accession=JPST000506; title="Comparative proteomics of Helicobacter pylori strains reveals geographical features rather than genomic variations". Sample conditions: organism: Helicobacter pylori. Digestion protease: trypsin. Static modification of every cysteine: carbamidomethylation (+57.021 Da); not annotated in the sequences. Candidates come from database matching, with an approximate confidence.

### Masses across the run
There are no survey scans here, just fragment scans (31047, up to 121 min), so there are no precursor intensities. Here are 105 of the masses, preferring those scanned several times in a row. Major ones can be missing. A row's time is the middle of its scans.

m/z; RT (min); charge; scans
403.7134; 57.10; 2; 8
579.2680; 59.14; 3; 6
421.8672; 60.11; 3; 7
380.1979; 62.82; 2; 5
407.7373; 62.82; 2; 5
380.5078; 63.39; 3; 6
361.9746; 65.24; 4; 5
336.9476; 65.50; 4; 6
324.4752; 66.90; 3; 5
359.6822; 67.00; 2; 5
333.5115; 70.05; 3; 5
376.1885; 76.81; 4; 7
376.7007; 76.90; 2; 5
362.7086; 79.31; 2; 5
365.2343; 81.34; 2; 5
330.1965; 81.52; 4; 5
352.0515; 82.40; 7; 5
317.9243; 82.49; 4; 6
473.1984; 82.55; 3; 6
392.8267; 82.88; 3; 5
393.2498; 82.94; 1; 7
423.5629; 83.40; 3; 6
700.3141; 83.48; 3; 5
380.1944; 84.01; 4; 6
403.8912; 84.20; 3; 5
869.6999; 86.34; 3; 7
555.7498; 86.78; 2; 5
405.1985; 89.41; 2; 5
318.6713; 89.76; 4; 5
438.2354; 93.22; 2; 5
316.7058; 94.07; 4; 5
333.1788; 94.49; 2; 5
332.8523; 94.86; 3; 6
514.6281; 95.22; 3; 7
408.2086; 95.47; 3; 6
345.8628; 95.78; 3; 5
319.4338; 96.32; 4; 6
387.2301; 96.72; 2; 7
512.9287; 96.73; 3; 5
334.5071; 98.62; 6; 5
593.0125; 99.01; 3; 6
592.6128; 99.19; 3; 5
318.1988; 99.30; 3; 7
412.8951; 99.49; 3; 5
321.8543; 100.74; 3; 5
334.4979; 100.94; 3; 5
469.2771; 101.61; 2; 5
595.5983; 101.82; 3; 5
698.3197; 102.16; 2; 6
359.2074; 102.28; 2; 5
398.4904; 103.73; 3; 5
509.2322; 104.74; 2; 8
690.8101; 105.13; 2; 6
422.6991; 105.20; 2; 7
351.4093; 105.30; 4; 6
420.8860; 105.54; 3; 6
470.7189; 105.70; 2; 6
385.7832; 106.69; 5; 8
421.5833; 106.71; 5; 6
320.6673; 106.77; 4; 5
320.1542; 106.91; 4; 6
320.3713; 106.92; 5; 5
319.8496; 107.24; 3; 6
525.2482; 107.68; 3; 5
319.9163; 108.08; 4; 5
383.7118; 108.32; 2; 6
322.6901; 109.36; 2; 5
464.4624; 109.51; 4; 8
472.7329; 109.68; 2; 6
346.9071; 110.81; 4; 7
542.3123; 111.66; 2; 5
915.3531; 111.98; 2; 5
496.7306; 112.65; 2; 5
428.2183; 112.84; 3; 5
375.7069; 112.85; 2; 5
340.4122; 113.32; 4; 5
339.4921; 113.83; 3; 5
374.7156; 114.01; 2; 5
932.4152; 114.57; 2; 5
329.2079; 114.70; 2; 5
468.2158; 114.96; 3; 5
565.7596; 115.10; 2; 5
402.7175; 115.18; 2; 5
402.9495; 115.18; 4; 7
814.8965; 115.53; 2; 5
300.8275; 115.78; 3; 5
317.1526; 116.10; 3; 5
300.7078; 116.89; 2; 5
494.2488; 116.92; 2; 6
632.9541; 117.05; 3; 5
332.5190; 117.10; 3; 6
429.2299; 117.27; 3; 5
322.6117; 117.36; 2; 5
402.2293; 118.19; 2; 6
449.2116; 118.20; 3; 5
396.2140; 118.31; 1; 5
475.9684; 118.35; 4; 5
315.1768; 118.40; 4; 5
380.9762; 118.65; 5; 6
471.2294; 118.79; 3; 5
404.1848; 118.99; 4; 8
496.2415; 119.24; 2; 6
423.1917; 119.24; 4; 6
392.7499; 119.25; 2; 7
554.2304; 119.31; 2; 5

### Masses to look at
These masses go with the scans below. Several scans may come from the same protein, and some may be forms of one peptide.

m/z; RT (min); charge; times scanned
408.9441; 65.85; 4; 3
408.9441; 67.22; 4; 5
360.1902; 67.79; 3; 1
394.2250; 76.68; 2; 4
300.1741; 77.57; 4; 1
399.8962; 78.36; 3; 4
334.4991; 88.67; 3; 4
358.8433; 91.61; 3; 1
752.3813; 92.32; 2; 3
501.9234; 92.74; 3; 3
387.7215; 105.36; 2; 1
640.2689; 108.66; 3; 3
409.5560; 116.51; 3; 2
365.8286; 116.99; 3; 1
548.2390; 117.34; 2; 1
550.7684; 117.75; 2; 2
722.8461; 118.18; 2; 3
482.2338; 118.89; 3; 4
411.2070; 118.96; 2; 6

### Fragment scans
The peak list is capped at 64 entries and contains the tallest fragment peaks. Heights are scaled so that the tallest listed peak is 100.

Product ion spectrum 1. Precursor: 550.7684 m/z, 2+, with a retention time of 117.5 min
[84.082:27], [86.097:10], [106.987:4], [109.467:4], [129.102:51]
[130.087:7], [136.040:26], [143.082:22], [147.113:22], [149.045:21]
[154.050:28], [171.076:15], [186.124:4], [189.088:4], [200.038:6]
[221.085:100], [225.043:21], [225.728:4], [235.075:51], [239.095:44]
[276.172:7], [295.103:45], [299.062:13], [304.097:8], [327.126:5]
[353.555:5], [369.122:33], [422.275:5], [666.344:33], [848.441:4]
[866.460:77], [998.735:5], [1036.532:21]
Annotated peaks:
| m/z | ion |
|---|---|
| 147.113 | y1 |
| 422.275 | y3 |
| 666.344 | y5 |
| 866.460 | y7 |
| 235.075 | b2 |
| 129.102 | y1-H2O |
| 130.087 | y1-NH3 |
| 848.441 | y7-H2O |
| 171.076 | b2-CH4SO |
| 304.097 | b3-H2O |
| 84.082 | K-NH3 immonium |
| 86.097 | L/I immonium |
Rank 1: SM[Oxidation]SIDEFKK
P(correct): 99%
Other possibilities: n/a

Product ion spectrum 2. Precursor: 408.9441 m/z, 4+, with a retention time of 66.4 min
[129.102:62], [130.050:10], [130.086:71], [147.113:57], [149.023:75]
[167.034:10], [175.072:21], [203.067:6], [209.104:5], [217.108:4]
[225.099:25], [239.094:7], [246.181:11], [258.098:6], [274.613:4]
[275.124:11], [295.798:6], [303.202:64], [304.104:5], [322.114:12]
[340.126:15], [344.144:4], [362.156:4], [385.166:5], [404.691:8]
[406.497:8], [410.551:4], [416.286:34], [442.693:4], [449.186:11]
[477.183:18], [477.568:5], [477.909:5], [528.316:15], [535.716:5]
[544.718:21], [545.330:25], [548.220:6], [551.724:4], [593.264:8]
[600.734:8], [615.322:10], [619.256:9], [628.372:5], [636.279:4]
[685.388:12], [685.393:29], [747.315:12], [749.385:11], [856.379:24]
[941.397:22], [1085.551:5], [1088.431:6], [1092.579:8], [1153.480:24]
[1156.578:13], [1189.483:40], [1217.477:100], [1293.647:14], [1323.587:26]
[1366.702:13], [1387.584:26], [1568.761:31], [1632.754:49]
Annotated peaks:
| m/z | ion |
|---|---|
| 147.113 | y1 |
| 246.181 | y2 |
| 303.202 | y3 |
| 416.286 | y4 |
| 545.330 | y5 |
| 749.385 | y7 |
| 1085.551 | y10 |
| 1156.578 | y11 |
| 1293.647 | y12 |
| 477.568 | y13+++ |
| 203.067 | b2 |
| 340.126 | b3 |
| 477.183 | b4 |
| 239.094 | b4++ |
| 548.220 | b5 |
| 274.613 | b5++ |
| 619.256 | b6 |
| 747.315 | b7 |
| 442.693 | b8++ |
| 941.397 | b9 |
| 1088.431 | b10 |
| 544.718 | b10++ |
| 1217.477 | b11 |
| 406.497 | b11+++ |
| 1387.584 | b13 |
| 129.102 | y1-H2O |
| 130.086 | y1-NH3 |
| 685.388 | y7-CH4SO |
| 1092.579 | y11-CH4SO |
| 1366.702 | y13-CH4SO |
| 322.114 | b3-H2O |
| 535.716 | b10-H2O++ |
| 1153.480 | b11-CH4SO |
| 600.734 | b11-NH3++ |
| 1323.587 | b13-CH4SO |
| 175.072 | a2 |
| 449.186 | a4 |
| 1189.483 | a11 |
| 404.691 | p-NH3++++ |
| 1632.754 | p |
| 209.104 | int(HA) |
| 225.099 | int(SH) |
| 275.124 | int(HH) |
| 344.144 | int(SHH-H2O) |
| 362.156 | int(SHH) |
Rank 1: DSHHAAQHGM[Oxidation]ELGVK
P(correct): 99%
Other possibilities: n/a

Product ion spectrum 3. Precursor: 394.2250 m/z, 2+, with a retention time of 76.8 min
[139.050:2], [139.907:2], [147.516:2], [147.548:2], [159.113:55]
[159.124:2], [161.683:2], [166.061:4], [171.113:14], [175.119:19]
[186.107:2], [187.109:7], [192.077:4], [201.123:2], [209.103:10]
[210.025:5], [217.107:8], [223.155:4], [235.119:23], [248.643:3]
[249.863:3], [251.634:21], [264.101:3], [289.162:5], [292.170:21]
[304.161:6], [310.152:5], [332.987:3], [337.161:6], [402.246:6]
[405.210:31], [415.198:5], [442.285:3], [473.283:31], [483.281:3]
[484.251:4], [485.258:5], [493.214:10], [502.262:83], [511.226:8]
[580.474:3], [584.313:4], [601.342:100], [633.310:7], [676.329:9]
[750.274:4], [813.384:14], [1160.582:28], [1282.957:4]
Annotated peaks:
| m/z | ion |
|---|---|
| 175.119 | y1 |
| 289.162 | y2 |
| 402.246 | y3 |
| 473.283 | y4 |
| 601.342 | y5 |
| 187.109 | b2 |
| 584.313 | y5-NH3 |
| 159.113 | a2 |
Rank 1: SVQALNR
P(correct): 98%
Other possibilities: n/a
Probably mixed in: TAHQSSPTPHIHSSPTER, 5+, precursor 394.80. Ions: y2 304.161, b3 310.152, y3 405.210, y4 502.262, y6 676.329, y7 813.384, y10 1160.582

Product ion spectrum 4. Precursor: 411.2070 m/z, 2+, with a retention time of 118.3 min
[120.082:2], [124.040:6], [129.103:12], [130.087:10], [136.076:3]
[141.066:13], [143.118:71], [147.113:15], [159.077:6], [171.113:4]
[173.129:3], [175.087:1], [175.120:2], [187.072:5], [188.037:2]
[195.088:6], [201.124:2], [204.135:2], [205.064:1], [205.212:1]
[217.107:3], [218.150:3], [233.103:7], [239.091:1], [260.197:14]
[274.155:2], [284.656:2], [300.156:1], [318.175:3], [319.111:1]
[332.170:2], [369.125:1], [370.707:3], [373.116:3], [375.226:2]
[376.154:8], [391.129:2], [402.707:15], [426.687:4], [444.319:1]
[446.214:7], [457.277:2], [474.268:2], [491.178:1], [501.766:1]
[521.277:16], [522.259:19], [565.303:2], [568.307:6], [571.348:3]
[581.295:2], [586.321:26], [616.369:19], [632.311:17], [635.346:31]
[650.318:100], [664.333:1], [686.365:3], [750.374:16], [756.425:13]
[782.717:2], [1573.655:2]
Annotated peaks:
| m/z | ion |
|---|---|
| 147.113 | y1 |
| 260.197 | y2 |
| 375.226 | y3 |
| 522.259 | y4 |
| 635.346 | y5 |
| 318.175 | y5++ |
| 750.374 | y6 |
| 187.072 | b2 |
| 300.156 | b3 |
| 129.103 | y1-H2O |
| 130.087 | y1-NH3 |
| 571.348 | y5-CH4SO |
| 159.077 | a2 |
| 376.154 | int(DIM[Oxidation]) |
| 491.178 | int(DIM[Oxidation]D) |
Rank 1: ADIM[Oxidation]DIK
P(correct): 99%
Other possibilities: n/a

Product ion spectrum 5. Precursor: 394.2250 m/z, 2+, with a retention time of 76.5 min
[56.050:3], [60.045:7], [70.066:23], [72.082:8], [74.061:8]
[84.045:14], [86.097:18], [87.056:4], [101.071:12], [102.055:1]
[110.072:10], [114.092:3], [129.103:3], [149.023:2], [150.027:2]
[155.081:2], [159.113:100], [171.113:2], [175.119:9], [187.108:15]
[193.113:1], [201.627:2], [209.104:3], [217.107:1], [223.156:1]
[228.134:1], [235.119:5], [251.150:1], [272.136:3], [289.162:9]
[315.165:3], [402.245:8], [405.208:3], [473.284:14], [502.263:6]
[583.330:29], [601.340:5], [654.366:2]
The same precursor as scan 3 and at about the same time. Shared peaks include that scan's b2, y1, y2, y3, y4 and y5.
Annotated peaks:
| m/z | ion |
|---|---|
| 175.119 | y1 |
| 289.162 | y2 |
| 402.245 | y3 |
| 473.284 | y4 |
| 601.340 | y5 |
| 187.108 | b2 |
| 315.165 | b3 |
| 272.136 | y2-NH3 |
| 60.045 | a1 |
| 159.113 | a2 |
| 228.134 | int(VQ) |
| 72.082 | V immonium |
| 84.045 | Q-NH3 immonium |
| 86.097 | L/I immonium |
| 87.056 | N immonium |
| 101.071 | Q immonium |
Rank 1: SVQALNR
P(correct): 98%
Other possibilities: n/a

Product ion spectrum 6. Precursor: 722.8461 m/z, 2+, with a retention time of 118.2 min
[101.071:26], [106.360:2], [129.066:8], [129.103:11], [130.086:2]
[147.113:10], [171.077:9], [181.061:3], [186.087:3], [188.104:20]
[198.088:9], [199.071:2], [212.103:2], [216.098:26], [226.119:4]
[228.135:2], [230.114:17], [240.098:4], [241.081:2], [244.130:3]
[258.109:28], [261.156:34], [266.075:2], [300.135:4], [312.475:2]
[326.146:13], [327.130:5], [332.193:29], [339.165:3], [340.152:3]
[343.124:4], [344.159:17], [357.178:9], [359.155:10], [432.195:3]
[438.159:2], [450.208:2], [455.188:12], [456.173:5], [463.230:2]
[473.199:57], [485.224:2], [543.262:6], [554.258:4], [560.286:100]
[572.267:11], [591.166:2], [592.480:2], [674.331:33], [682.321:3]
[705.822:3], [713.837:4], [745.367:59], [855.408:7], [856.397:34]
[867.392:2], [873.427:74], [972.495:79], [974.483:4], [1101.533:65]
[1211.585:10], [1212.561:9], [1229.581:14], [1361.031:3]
Annotated peaks:
| m/z | ion |
|---|---|
| 147.113 | y1 |
| 261.156 | y2 |
| 332.193 | y3 |
| 463.230 | y4 |
| 560.286 | y5 |
| 674.331 | y6 |
| 745.367 | y7 |
| 873.427 | y8 |
| 972.495 | y9 |
| 1101.533 | y10 |
| 1229.581 | y11 |
| 216.098 | b2 |
| 344.159 | b3 |
| 473.199 | b4 |
| 572.267 | b5 |
| 129.103 | y1-H2O |
| 130.086 | y1-NH3 |
| 244.130 | y2-NH3 |
| 543.262 | y5-NH3 |
| 856.397 | y8-NH3 |
| 1211.585 | y11-H2O |
| 1212.561 | y11-NH3 |
| 198.088 | b2-H2O |
| 199.071 | b2-NH3 |
| 326.146 | b3-H2O |
| 327.130 | b3-NH3 |
| 455.188 | b4-H2O |
| 456.173 | b4-NH3 |
| 554.258 | b5-H2O |
| 682.321 | b6-H2O |
| 867.392 | b8-H2O |
| 188.104 | a2 |
| 713.837 | p-H2O++ |
| 186.087 | int(AN) |
| 212.103 | int(NP) |
| 228.135 | int(VQ) |
| 230.114 | int(TQ) |
| 240.098 | int(QE-H2O) |
| 258.109 | int(QE) |
| 339.165 | int(QEV-H2O) |
| 357.178 | int(QEV) |
| 359.155 | int(TQE) |
| 101.071 | Q immonium |
Rank 1: NTQEVQANPMANK
P(correct): 99%
Other possibilities: n/a

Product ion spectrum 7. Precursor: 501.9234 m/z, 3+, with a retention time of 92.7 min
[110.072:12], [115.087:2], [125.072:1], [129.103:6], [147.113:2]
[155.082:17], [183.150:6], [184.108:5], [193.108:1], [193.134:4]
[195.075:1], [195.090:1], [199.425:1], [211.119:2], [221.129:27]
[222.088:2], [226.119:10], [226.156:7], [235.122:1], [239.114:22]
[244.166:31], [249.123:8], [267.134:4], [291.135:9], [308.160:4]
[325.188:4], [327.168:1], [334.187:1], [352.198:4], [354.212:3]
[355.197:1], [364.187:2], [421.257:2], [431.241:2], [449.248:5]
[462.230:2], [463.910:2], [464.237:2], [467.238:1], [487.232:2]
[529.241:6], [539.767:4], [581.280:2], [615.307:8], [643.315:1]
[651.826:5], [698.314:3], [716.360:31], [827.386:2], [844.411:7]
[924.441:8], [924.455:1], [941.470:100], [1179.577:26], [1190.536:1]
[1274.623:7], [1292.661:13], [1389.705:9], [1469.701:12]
Annotated peaks:
| m/z | ion |
|---|---|
| 147.113 | y1 |
| 244.166 | y2 |
| 615.307 | y5 |
| 308.160 | y5++ |
| 716.360 | y6 |
| 844.411 | y7 |
| 941.470 | y8 |
| 539.767 | y9++ |
| 1179.577 | y10 |
| 1292.661 | y11 |
| 1389.705 | y12 |
| 463.910 | y12+++ |
| 325.188 | b3 |
| 129.103 | y1-H2O |
| 226.156 | y2-H2O |
| 354.212 | y3-H2O |
| 355.197 | y3-NH3 |
| 827.386 | y7-NH3 |
| 924.441 | y8-NH3 |
| 462.230 | y8-H2O++ |
| 195.075 | b2-NH3 |
| 643.315 | b6-NH3 |
| 184.108 | a2 |
| 211.119 | int(TH-CO) |
| 226.119 | int(PQ) |
| 235.122 | int(HP) |
| 239.114 | int(TH) |
| 327.168 | int(PQT) |
| 334.187 | int(LTH-H2O) |
| 352.198 | int(LTH) |
| 449.248 | int(PLTH) |
| 698.314 | int(PQTNEQ) |
| 110.072 | H immonium |
Rank 1: NPLTHPQTNEQPK
P(correct): 99%
Other possibilities: n/a

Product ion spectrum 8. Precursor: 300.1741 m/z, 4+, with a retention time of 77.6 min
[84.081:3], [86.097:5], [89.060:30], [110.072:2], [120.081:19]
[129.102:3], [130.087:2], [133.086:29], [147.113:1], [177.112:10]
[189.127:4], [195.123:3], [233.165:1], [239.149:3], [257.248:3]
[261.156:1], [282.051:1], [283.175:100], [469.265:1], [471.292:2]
Annotated peaks:
| m/z | ion |
|---|---|
| 147.113 | y1 |
| 471.292 | y4 |
| 261.156 | b2 |
| 469.265 | b8++ |
| 129.102 | y1-H2O |
| 130.087 | y1-NH3 |
| 233.165 | a2 |
| 84.081 | K-NH3 immonium |
| 86.097 | L/I immonium |
| 110.072 | H immonium |
| 120.081 | F immonium |
Rank 1: FLSNHKPINK
P(correct): 90%
Other possibilities: n/a

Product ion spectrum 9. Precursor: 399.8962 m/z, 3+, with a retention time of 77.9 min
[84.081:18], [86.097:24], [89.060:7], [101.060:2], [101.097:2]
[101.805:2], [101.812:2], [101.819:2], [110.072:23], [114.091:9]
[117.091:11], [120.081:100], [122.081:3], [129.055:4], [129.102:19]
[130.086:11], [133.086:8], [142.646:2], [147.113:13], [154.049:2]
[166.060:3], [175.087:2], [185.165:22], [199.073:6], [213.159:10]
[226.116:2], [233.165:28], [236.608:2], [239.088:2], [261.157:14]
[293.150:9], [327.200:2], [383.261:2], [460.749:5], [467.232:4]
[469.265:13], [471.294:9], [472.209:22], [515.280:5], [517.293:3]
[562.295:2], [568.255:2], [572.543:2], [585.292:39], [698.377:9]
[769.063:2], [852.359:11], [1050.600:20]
Same neutral mass as scan 8, at another charge and at about the same time. Recurring here: scan 8's b2, b8++, y1 and y4.
Annotated peaks:
| m/z | ion |
|---|---|
| 147.113 | y1 |
| 471.294 | y4 |
| 1050.600 | y9 |
| 261.157 | b2 |
| 469.265 | b8++ |
| 129.102 | y1-H2O |
| 130.086 | y1-NH3 |
| 517.293 | y9-NH3++ |
| 460.749 | b8-NH3++ |
| 233.165 | a2 |
| 467.232 | int(SNHK) |
| 84.081 | K-NH3 immonium |
| 86.097 | L/I immonium |
| 110.072 | H immonium |
| 120.081 | F immonium |
Rank 1: FLSNHKPINK
P(correct): 98%
Other possibilities: n/a

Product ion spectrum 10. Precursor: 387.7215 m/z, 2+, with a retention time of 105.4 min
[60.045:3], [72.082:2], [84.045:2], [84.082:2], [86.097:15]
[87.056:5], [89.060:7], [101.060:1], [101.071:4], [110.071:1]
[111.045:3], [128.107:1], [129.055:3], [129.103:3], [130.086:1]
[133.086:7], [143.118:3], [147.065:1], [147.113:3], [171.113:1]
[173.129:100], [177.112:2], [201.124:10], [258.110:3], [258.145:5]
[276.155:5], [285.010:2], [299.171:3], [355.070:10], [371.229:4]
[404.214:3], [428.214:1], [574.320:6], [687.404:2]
Annotated peaks:
| m/z | ion |
|---|---|
| 147.113 | y1 |
| 276.155 | y2 |
| 404.214 | y3 |
| 574.320 | y5 |
| 687.404 | y6 |
| 201.124 | b2 |
| 258.145 | b3 |
| 371.229 | b4 |
| 129.103 | y1-H2O |
| 130.086 | y1-NH3 |
| 60.045 | a1 |
| 173.129 | a2 |
| 143.118 | int(LG-CO) |
| 171.113 | int(LG) |
| 258.110 | int(QE) |
| 299.171 | int(GLQ) |
| 428.214 | int(GLQE) |
| 84.045 | E-H2O immonium |
| 84.082 | K-NH3 immonium |
| 86.097 | L/I immonium |
| 101.071 | Q immonium |
Rank 1: SLGLQEK
P(correct): 99%
Other possibilities: n/a

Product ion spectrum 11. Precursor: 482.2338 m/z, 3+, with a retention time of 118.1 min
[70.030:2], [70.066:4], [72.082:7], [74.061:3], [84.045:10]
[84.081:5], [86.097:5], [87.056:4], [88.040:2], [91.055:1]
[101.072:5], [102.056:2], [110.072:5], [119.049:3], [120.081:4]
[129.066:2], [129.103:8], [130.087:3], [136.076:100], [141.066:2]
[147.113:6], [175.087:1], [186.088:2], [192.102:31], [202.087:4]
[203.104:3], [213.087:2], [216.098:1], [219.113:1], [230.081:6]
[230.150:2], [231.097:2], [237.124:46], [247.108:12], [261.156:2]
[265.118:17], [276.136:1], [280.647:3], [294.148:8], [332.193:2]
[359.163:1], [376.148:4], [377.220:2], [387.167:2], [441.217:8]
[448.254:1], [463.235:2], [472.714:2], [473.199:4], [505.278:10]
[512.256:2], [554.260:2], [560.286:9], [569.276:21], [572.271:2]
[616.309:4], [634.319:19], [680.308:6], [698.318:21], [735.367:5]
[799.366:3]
The same neutral mass as scan 6, at another charge and at about the same time. The peaks in common include scan 6's b2, b4, b5, y1, y2, y3, y4 and y5.
Annotated peaks:
| m/z | ion |
|---|---|
| 147.113 | y1 |
| 74.061 | y1++ |
| 261.156 | y2 |
| 332.193 | y3 |
| 463.235 | y4 |
| 560.286 | y5 |
| 280.647 | y5++ |
| 216.098 | b2 |
| 473.199 | b4 |
| 572.271 | b5 |
| 129.103 | y1-H2O |
| 130.087 | y1-NH3 |
| 554.260 | b5-H2O |
| 87.056 | a1 |
| 70.066 | P immonium |
| 72.082 | V immonium |
| 84.045 | E-H2O immonium |
| 84.081 | K-NH3 immonium |
| 101.072 | Q immonium |
| 102.056 | E immonium |
Rank 1: NTQEVQANPMANK
P(correct): 90%
Other possibilities: n/a
Probably mixed in: YTEGAFM[Oxidation]K, 2+, precursor 481.72. Ions: b2 265.118, y2 294.148, y3 441.217, y4 512.256, y5 569.276, y6 698.318, y7 799.366

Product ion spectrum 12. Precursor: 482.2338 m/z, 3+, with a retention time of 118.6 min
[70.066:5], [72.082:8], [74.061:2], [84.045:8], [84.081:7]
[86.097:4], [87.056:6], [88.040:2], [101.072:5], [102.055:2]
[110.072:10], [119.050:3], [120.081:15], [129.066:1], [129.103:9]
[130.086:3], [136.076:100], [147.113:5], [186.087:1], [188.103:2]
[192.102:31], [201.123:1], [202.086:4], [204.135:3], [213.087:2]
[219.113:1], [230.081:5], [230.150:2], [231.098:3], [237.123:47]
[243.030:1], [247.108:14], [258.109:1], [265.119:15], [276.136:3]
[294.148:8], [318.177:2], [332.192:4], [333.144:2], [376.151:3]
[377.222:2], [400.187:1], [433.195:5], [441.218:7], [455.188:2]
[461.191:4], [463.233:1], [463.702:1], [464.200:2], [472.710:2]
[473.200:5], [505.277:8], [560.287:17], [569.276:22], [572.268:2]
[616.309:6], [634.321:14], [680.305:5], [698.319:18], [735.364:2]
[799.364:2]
Same precursor as scan 11. Recurring here: that scan's b4, b5, y1, y1++, y3, y4 and y5.
Annotated peaks:
| m/z | ion |
|---|---|
| 147.113 | y1 |
| 74.061 | y1++ |
| 332.192 | y3 |
| 463.233 | y4 |
| 560.287 | y5 |
| 473.200 | b4 |
| 572.268 | b5 |
| 129.103 | y1-H2O |
| 130.086 | y1-NH3 |
| 455.188 | b4-H2O |
| 87.056 | a1 |
| 188.103 | a2 |
| 70.066 | P immonium |
| 72.082 | V immonium |
| 84.045 | E-H2O immonium |
| 84.081 | K-NH3 immonium |
| 101.072 | Q immonium |
| 102.055 | E immonium |
Rank 1: NTQEVQANPMANK
P(correct): 90%
Other possibilities: n/a
Probably mixed in: YTEGAFM[Oxidation]K, 2+, precursor 481.72. Ions: b2 265.119, y2 294.148, y3 441.218, y5 569.276, y6 698.319, y7 799.364

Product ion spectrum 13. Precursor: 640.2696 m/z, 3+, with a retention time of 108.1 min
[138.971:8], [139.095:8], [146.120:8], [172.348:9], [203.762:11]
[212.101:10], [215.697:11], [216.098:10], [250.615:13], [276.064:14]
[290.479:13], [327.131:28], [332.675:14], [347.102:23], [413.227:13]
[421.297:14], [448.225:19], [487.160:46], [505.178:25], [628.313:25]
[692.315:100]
Annotated peaks:
| m/z | ion |
|---|---|
| 276.064 | b2 |
| 347.102 | b3 |
| 505.178 | b5 |
| 487.160 | b5-H2O |
Rank 1: CDASAISSTNM[Oxidation]TM[Oxidation]QNQK
P(correct): 60%
Other possibilities: none of these - 40%

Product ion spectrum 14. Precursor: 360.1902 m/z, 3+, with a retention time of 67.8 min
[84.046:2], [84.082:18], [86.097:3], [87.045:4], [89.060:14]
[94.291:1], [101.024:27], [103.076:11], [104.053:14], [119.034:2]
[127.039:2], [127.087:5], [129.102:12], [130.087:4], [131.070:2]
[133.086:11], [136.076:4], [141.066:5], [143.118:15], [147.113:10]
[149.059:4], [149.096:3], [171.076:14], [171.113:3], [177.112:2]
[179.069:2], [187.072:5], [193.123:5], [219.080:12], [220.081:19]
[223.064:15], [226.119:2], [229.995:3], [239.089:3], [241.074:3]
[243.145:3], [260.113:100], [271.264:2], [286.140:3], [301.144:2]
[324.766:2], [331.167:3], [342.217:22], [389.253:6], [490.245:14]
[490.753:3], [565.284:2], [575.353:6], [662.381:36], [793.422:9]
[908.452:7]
Annotated peaks:
| m/z | ion |
|---|---|
| 147.113 | y1 |
| 389.253 | y3 |
| 575.353 | y5 |
| 662.381 | y6 |
| 793.422 | y7 |
| 908.452 | y8 |
| 490.245 | y9++ |
| 171.113 | b2 |
| 286.140 | b3 |
| 129.102 | y1-H2O |
| 130.087 | y1-NH3 |
| 143.118 | a2 |
| 342.217 | int(VNK) |
| 84.082 | K-NH3 immonium |
| 104.053 | M immonium |
Rank 1: VADMSSVNKK
P(correct): 99%
Other possibilities: n/a

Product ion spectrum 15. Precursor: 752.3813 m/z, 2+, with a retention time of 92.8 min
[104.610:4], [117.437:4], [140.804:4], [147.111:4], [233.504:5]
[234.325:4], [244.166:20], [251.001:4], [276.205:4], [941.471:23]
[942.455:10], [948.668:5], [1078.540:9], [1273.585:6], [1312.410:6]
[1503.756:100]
The same neutral mass as scan 7, at another charge and at about the same time. Shared peaks include scan 7's y1, y2 and y8.
Annotated peaks:
| m/z | ion |
|---|---|
| 147.111 | y1 |
| 244.166 | y2 |
| 941.471 | y8 |
| 1078.540 | y9 |
| 1503.756 | p |
Rank 1: NPLTHPQTNEQPK
P(correct): 90%
Other possibilities: n/a

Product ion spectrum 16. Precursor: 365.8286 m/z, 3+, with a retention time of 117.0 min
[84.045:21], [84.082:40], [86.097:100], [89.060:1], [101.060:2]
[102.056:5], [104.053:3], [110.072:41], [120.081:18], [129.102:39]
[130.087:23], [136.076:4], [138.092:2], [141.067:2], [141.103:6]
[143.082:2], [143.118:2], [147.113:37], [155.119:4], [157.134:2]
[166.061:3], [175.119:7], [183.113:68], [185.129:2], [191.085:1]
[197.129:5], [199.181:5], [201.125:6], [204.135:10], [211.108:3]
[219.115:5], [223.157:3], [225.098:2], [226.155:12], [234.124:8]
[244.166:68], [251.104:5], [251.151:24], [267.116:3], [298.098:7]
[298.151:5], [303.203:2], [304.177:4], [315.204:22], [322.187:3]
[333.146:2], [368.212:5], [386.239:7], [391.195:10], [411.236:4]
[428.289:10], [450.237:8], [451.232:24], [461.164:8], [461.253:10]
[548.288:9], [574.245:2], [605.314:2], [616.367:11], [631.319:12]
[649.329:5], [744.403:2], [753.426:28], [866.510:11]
Annotated peaks:
| m/z | ion |
|---|---|
| 175.119 | y1 |
| 391.195 | y3 |
| 298.098 | b2 |
| 461.164 | b3 |
| 574.245 | b4 |
| 84.045 | E-H2O immonium |
| 86.097 | L/I immonium |
| 102.056 | E immonium |
| 104.053 | M immonium |
| 110.072 | H immonium |
| 136.076 | Y immonium |
Rank 1: CHYLMSER
P(correct): 90%
Other possibilities: n/a
Probably mixed in: HLAEPVM[Oxidation]VGK, 3+, precursor 366.20. Ions: y1 147.113, y2 204.135, b2 251.151, y3 303.203, b3 322.187, y4 450.237, b4 451.232, b5 548.288

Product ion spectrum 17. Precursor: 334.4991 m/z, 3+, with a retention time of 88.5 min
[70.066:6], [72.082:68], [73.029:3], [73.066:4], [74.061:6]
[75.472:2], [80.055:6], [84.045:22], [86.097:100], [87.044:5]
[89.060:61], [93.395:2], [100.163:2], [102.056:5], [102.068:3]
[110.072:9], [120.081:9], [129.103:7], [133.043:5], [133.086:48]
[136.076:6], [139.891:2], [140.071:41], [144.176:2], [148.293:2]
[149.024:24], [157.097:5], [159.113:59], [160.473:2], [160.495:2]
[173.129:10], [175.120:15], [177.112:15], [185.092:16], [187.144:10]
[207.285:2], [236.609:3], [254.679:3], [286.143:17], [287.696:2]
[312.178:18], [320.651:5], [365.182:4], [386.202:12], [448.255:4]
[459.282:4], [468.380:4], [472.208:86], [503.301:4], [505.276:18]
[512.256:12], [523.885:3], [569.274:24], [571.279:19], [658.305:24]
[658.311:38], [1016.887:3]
Annotated peaks:
| m/z | ion |
|---|---|
| 175.120 | y1 |
| 312.178 | y2 |
| 472.208 | y3 |
| 236.609 | y3++ |
| 571.279 | y4 |
| 286.143 | y4++ |
| 658.311 | y5 |
| 386.202 | y6++ |
| 320.651 | y5-H2O++ |
| 102.056 | a1 |
| 72.082 | V immonium |
| 74.061 | T immonium |
| 84.045 | E-H2O immonium |
| 86.097 | L/I immonium |
| 110.072 | H immonium |
| 133.043 | C(cam) immonium |
Rank 1: ETLSVCHR
P(correct): 99%
Other possibilities: n/a

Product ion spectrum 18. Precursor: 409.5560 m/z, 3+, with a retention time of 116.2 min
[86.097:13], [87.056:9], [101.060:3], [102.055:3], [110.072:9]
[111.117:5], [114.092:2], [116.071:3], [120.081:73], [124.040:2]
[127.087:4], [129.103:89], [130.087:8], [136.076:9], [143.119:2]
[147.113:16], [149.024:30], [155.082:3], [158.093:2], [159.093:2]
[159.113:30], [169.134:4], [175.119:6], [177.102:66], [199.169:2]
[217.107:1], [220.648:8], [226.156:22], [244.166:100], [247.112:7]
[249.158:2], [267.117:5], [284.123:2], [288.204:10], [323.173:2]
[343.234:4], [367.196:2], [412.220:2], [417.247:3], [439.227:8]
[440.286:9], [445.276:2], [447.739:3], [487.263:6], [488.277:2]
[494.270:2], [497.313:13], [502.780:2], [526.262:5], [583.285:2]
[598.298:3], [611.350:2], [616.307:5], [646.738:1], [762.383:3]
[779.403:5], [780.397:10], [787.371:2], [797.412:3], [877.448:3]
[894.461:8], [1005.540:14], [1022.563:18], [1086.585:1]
Annotated peaks:
| m/z | ion |
|---|---|
| 147.113 | y1 |
| 244.166 | y2 |
| 343.234 | y3 |
| 440.286 | y4 |
| 220.648 | y4++ |
| 497.313 | y5 |
| 249.158 | y5++ |
| 611.350 | y6 |
| 797.412 | y8 |
| 894.461 | y9 |
| 447.739 | y9++ |
| 1022.563 | y10 |
| 487.263 | b5 |
| 616.307 | b6 |
| 787.371 | b8 |
| 129.103 | y1-H2O |
| 130.087 | y1-NH3 |
| 226.156 | y2-H2O |
| 779.403 | y8-H2O |
| 780.397 | y8-NH3 |
| 877.448 | y9-NH3 |
| 439.227 | y9-NH3++ |
| 1005.540 | y10-NH3 |
| 502.780 | y10-H2O++ |
| 158.093 | b3-H2O++ |
| 598.298 | b6-H2O |
| 177.102 | a2 |
| 127.087 | int(PG-CO) |
| 155.082 | int(PG) |
| 284.123 | int(PGE) |
| 412.220 | int(KPGE) |
| 87.056 | N immonium |
| 102.055 | E immonium |
| 120.081 | F immonium |
Rank 1: GFKPGENGPVPK
P(correct): 99%
Other possibilities: n/a

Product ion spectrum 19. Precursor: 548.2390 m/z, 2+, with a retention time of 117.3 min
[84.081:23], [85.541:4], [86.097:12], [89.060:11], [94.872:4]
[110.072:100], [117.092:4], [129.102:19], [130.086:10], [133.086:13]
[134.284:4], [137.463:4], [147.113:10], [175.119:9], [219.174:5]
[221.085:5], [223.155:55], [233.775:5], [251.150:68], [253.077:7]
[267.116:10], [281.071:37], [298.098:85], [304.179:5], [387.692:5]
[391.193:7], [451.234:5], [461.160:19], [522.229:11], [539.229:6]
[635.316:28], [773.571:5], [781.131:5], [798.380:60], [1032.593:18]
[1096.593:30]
The same neutral mass as scan 16, at another charge and at about the same time. Shared peaks include that scan's b2, b3, y1 and y3.
Annotated peaks:
| m/z | ion |
|---|---|
| 175.119 | y1 |
| 391.193 | y3 |
| 522.229 | y4 |
| 635.316 | y5 |
| 798.380 | y6 |
| 298.098 | b2 |
| 461.160 | b3 |
| 539.229 | p-H2O++ |
| 86.097 | L/I immonium |
| 110.072 | H immonium |
Rank 1: CHYLMSER
P(correct): 99%
Other possibilities: n/a

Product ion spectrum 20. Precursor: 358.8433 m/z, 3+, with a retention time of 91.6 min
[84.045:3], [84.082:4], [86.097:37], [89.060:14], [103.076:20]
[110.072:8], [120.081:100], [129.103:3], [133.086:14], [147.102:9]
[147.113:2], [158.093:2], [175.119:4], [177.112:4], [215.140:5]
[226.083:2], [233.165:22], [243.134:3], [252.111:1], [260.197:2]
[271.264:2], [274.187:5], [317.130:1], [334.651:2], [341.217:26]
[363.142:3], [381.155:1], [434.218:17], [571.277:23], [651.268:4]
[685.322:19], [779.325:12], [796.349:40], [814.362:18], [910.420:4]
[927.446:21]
Annotated peaks:
| m/z | ion |
|---|---|
| 175.119 | y1 |
| 274.187 | y2 |
| 434.218 | y3 |
| 571.277 | y4 |
| 685.322 | y5 |
| 814.362 | y6 |
| 927.446 | y7 |
| 158.093 | y1-NH3 |
| 334.651 | y5-NH3++ |
| 796.349 | y6-H2O |
| 910.420 | y7-NH3 |
| 233.165 | a2 |
| 215.140 | int(IE-CO) |
| 243.134 | int(IE) |
| 252.111 | int(NH) |
| 84.045 | E-H2O immonium |
| 86.097 | L/I immonium |
| 110.072 | H immonium |
| 120.081 | F immonium |
Rank 1: FIENHCVR
P(correct): 99%
Other possibilities: n/a

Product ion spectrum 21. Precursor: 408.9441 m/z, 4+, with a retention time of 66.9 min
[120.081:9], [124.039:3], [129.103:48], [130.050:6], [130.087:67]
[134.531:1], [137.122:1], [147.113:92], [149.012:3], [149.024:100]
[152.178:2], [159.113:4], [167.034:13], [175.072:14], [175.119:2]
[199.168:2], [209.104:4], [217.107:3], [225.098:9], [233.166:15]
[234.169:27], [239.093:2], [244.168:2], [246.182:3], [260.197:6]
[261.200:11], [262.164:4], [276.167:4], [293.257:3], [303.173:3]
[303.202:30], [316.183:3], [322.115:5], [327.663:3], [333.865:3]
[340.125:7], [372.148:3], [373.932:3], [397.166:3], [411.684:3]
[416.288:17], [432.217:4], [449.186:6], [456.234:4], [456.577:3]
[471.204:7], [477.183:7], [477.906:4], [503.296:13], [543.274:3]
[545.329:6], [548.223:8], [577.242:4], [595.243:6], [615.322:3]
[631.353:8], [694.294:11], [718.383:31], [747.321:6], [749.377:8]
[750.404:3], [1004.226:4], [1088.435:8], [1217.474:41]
The same precursor as scan 2. Recurring here: scan 2's b7, b10, b11, y1, y2, y3, y4 and y5.
Annotated peaks:
| m/z | ion |
|---|---|
| 147.113 | y1 |
| 246.182 | y2 |
| 303.202 | y3 |
| 416.288 | y4 |
| 545.329 | y5 |
| 543.274 | y10++ |
| 340.125 | b3 |
| 477.183 | b4 |
| 239.093 | b4++ |
| 548.223 | b5 |
| 747.321 | b7 |
| 471.204 | b9++ |
| 1088.435 | b10 |
| 1217.474 | b11 |
| 694.294 | b13++ |
| 129.103 | y1-H2O |
| 130.087 | y1-NH3 |
| 322.115 | b3-H2O |
| 175.072 | a2 |
| 449.186 | a4 |
| 209.104 | int(HA) |
| 225.098 | int(SH) |
Rank 1: DSHHAAQHGM[Oxidation]ELGVK
P(correct): 99%
Other possibilities: n/a

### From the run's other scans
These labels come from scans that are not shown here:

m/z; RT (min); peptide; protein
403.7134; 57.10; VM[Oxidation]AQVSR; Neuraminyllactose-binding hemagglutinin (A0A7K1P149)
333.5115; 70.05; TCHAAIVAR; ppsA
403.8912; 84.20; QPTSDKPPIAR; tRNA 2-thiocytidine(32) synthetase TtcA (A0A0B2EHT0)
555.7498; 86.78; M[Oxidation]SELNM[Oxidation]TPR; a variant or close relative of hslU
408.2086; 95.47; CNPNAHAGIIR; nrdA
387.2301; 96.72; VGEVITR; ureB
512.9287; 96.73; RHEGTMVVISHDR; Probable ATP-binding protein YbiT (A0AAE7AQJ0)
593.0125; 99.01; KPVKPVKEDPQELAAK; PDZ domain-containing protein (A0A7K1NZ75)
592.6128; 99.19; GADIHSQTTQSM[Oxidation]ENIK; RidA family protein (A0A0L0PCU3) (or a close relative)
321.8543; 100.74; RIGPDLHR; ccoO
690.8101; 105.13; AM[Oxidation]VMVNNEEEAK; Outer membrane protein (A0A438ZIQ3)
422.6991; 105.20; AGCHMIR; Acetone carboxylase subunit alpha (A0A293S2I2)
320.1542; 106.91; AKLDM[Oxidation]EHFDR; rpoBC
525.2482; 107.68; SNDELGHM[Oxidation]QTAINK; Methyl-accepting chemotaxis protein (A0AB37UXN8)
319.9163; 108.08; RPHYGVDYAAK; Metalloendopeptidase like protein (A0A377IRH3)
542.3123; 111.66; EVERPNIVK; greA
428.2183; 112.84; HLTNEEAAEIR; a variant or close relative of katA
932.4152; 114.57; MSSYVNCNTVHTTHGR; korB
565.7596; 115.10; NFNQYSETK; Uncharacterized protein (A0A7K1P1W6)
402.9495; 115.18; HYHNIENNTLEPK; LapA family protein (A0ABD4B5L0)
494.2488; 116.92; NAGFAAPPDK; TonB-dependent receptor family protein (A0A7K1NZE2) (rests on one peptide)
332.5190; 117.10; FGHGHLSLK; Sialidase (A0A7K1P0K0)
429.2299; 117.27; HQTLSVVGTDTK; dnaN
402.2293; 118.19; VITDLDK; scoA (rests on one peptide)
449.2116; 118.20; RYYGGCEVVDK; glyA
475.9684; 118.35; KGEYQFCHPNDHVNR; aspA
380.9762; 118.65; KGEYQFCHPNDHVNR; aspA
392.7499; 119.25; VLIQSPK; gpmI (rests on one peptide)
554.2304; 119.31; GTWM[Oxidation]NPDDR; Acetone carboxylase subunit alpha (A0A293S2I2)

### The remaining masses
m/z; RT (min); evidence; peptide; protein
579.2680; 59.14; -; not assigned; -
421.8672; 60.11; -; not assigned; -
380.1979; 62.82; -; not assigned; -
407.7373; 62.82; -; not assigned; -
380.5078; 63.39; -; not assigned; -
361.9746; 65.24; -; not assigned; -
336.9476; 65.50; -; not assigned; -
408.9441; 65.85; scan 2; DSHHAAQHGM[Oxidation]ELGVK; hopQ
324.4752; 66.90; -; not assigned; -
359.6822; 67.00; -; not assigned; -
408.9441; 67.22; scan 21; DSHHAAQHGM[Oxidation]ELGVK; hopQ
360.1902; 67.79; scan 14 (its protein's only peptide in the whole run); VADMSSVNKK; DUF3972 domain-containing protein (A0AAW9KRI1) (rests on one peptide)
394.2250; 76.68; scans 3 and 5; SVQALNR; a variant or close relative of frr
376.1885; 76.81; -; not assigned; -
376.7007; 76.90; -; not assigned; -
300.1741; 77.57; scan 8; FLSNHKPINK; topA
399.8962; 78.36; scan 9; FLSNHKPINK; topA
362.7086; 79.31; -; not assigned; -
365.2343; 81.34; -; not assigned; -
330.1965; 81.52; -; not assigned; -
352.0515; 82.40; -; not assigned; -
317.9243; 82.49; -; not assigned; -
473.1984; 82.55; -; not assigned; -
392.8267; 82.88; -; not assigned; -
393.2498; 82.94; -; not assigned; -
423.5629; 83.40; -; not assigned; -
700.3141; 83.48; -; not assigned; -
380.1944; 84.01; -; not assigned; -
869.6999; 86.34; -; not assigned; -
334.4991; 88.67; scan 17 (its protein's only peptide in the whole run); ETLSVCHR; ABC transporter (A0A1A9HF88) (rests on one peptide)
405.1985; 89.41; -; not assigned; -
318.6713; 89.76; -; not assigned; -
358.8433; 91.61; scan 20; FIENHCVR; queD
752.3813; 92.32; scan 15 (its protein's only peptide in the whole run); NPLTHPQTNEQPK; a variant or close relative of homC (rests on one peptide)
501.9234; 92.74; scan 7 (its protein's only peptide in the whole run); NPLTHPQTNEQPK; a variant or close relative of homC (rests on one peptide)
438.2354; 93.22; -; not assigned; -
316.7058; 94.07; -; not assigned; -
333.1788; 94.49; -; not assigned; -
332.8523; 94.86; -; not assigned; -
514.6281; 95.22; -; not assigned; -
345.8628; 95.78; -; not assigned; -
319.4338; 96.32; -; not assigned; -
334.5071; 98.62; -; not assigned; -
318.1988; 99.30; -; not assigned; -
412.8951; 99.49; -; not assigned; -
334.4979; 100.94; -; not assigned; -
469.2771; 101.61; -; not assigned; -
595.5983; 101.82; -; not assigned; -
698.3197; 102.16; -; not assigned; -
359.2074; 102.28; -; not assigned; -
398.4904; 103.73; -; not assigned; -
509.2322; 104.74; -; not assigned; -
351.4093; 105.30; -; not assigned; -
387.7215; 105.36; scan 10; SLGLQEK; rplW
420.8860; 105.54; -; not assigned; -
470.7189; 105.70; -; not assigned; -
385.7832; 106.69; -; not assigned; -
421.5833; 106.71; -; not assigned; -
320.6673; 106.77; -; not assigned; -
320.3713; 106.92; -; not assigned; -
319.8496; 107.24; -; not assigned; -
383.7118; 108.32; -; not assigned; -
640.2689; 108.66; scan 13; CDASAISSTNM[Oxidation]TM[Oxidation]QNQK (uncertain); hopQ, if the peptide is right
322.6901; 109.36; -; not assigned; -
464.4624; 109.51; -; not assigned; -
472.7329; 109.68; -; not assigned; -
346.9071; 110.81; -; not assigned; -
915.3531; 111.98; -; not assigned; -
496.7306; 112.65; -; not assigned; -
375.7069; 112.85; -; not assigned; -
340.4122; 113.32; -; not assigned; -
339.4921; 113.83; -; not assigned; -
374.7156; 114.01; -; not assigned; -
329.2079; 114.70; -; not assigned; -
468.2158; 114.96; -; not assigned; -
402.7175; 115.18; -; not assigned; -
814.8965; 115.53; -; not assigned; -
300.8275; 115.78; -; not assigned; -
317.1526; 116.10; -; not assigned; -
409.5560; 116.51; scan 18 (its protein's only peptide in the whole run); GFKPGENGPVPK; Outer membrane protein (A0AAD1G3P7) (rests on one peptide)
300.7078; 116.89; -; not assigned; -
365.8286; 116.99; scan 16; CHYLMSER; topA
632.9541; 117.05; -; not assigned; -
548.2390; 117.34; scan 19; CHYLMSER; topA
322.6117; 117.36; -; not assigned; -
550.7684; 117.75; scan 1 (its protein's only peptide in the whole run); SM[Oxidation]SIDEFKK; a variant or close relative of babB (rests on one peptide)
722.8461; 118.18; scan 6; NTQEVQANPMANK; fliL
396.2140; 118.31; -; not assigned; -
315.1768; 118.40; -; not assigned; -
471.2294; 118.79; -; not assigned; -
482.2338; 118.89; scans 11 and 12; NTQEVQANPMANK; fliL
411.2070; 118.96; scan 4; ADIM[Oxidation]DIK; rplW
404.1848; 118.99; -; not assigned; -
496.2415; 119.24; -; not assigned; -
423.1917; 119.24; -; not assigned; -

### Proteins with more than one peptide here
- Scans 4 and 10: 2 peptides of Large ribosomal subunit protein uL23 (rplW, P66119). These scans cover residues 2-8 and 16-22 of its 93 residues.
- Scans 8, 9, 16 and 19: 2 peptides of DNA topoisomerase 1 (topA, P55991). These scans cover residues 691-700 and 705-712 of its 736 residues.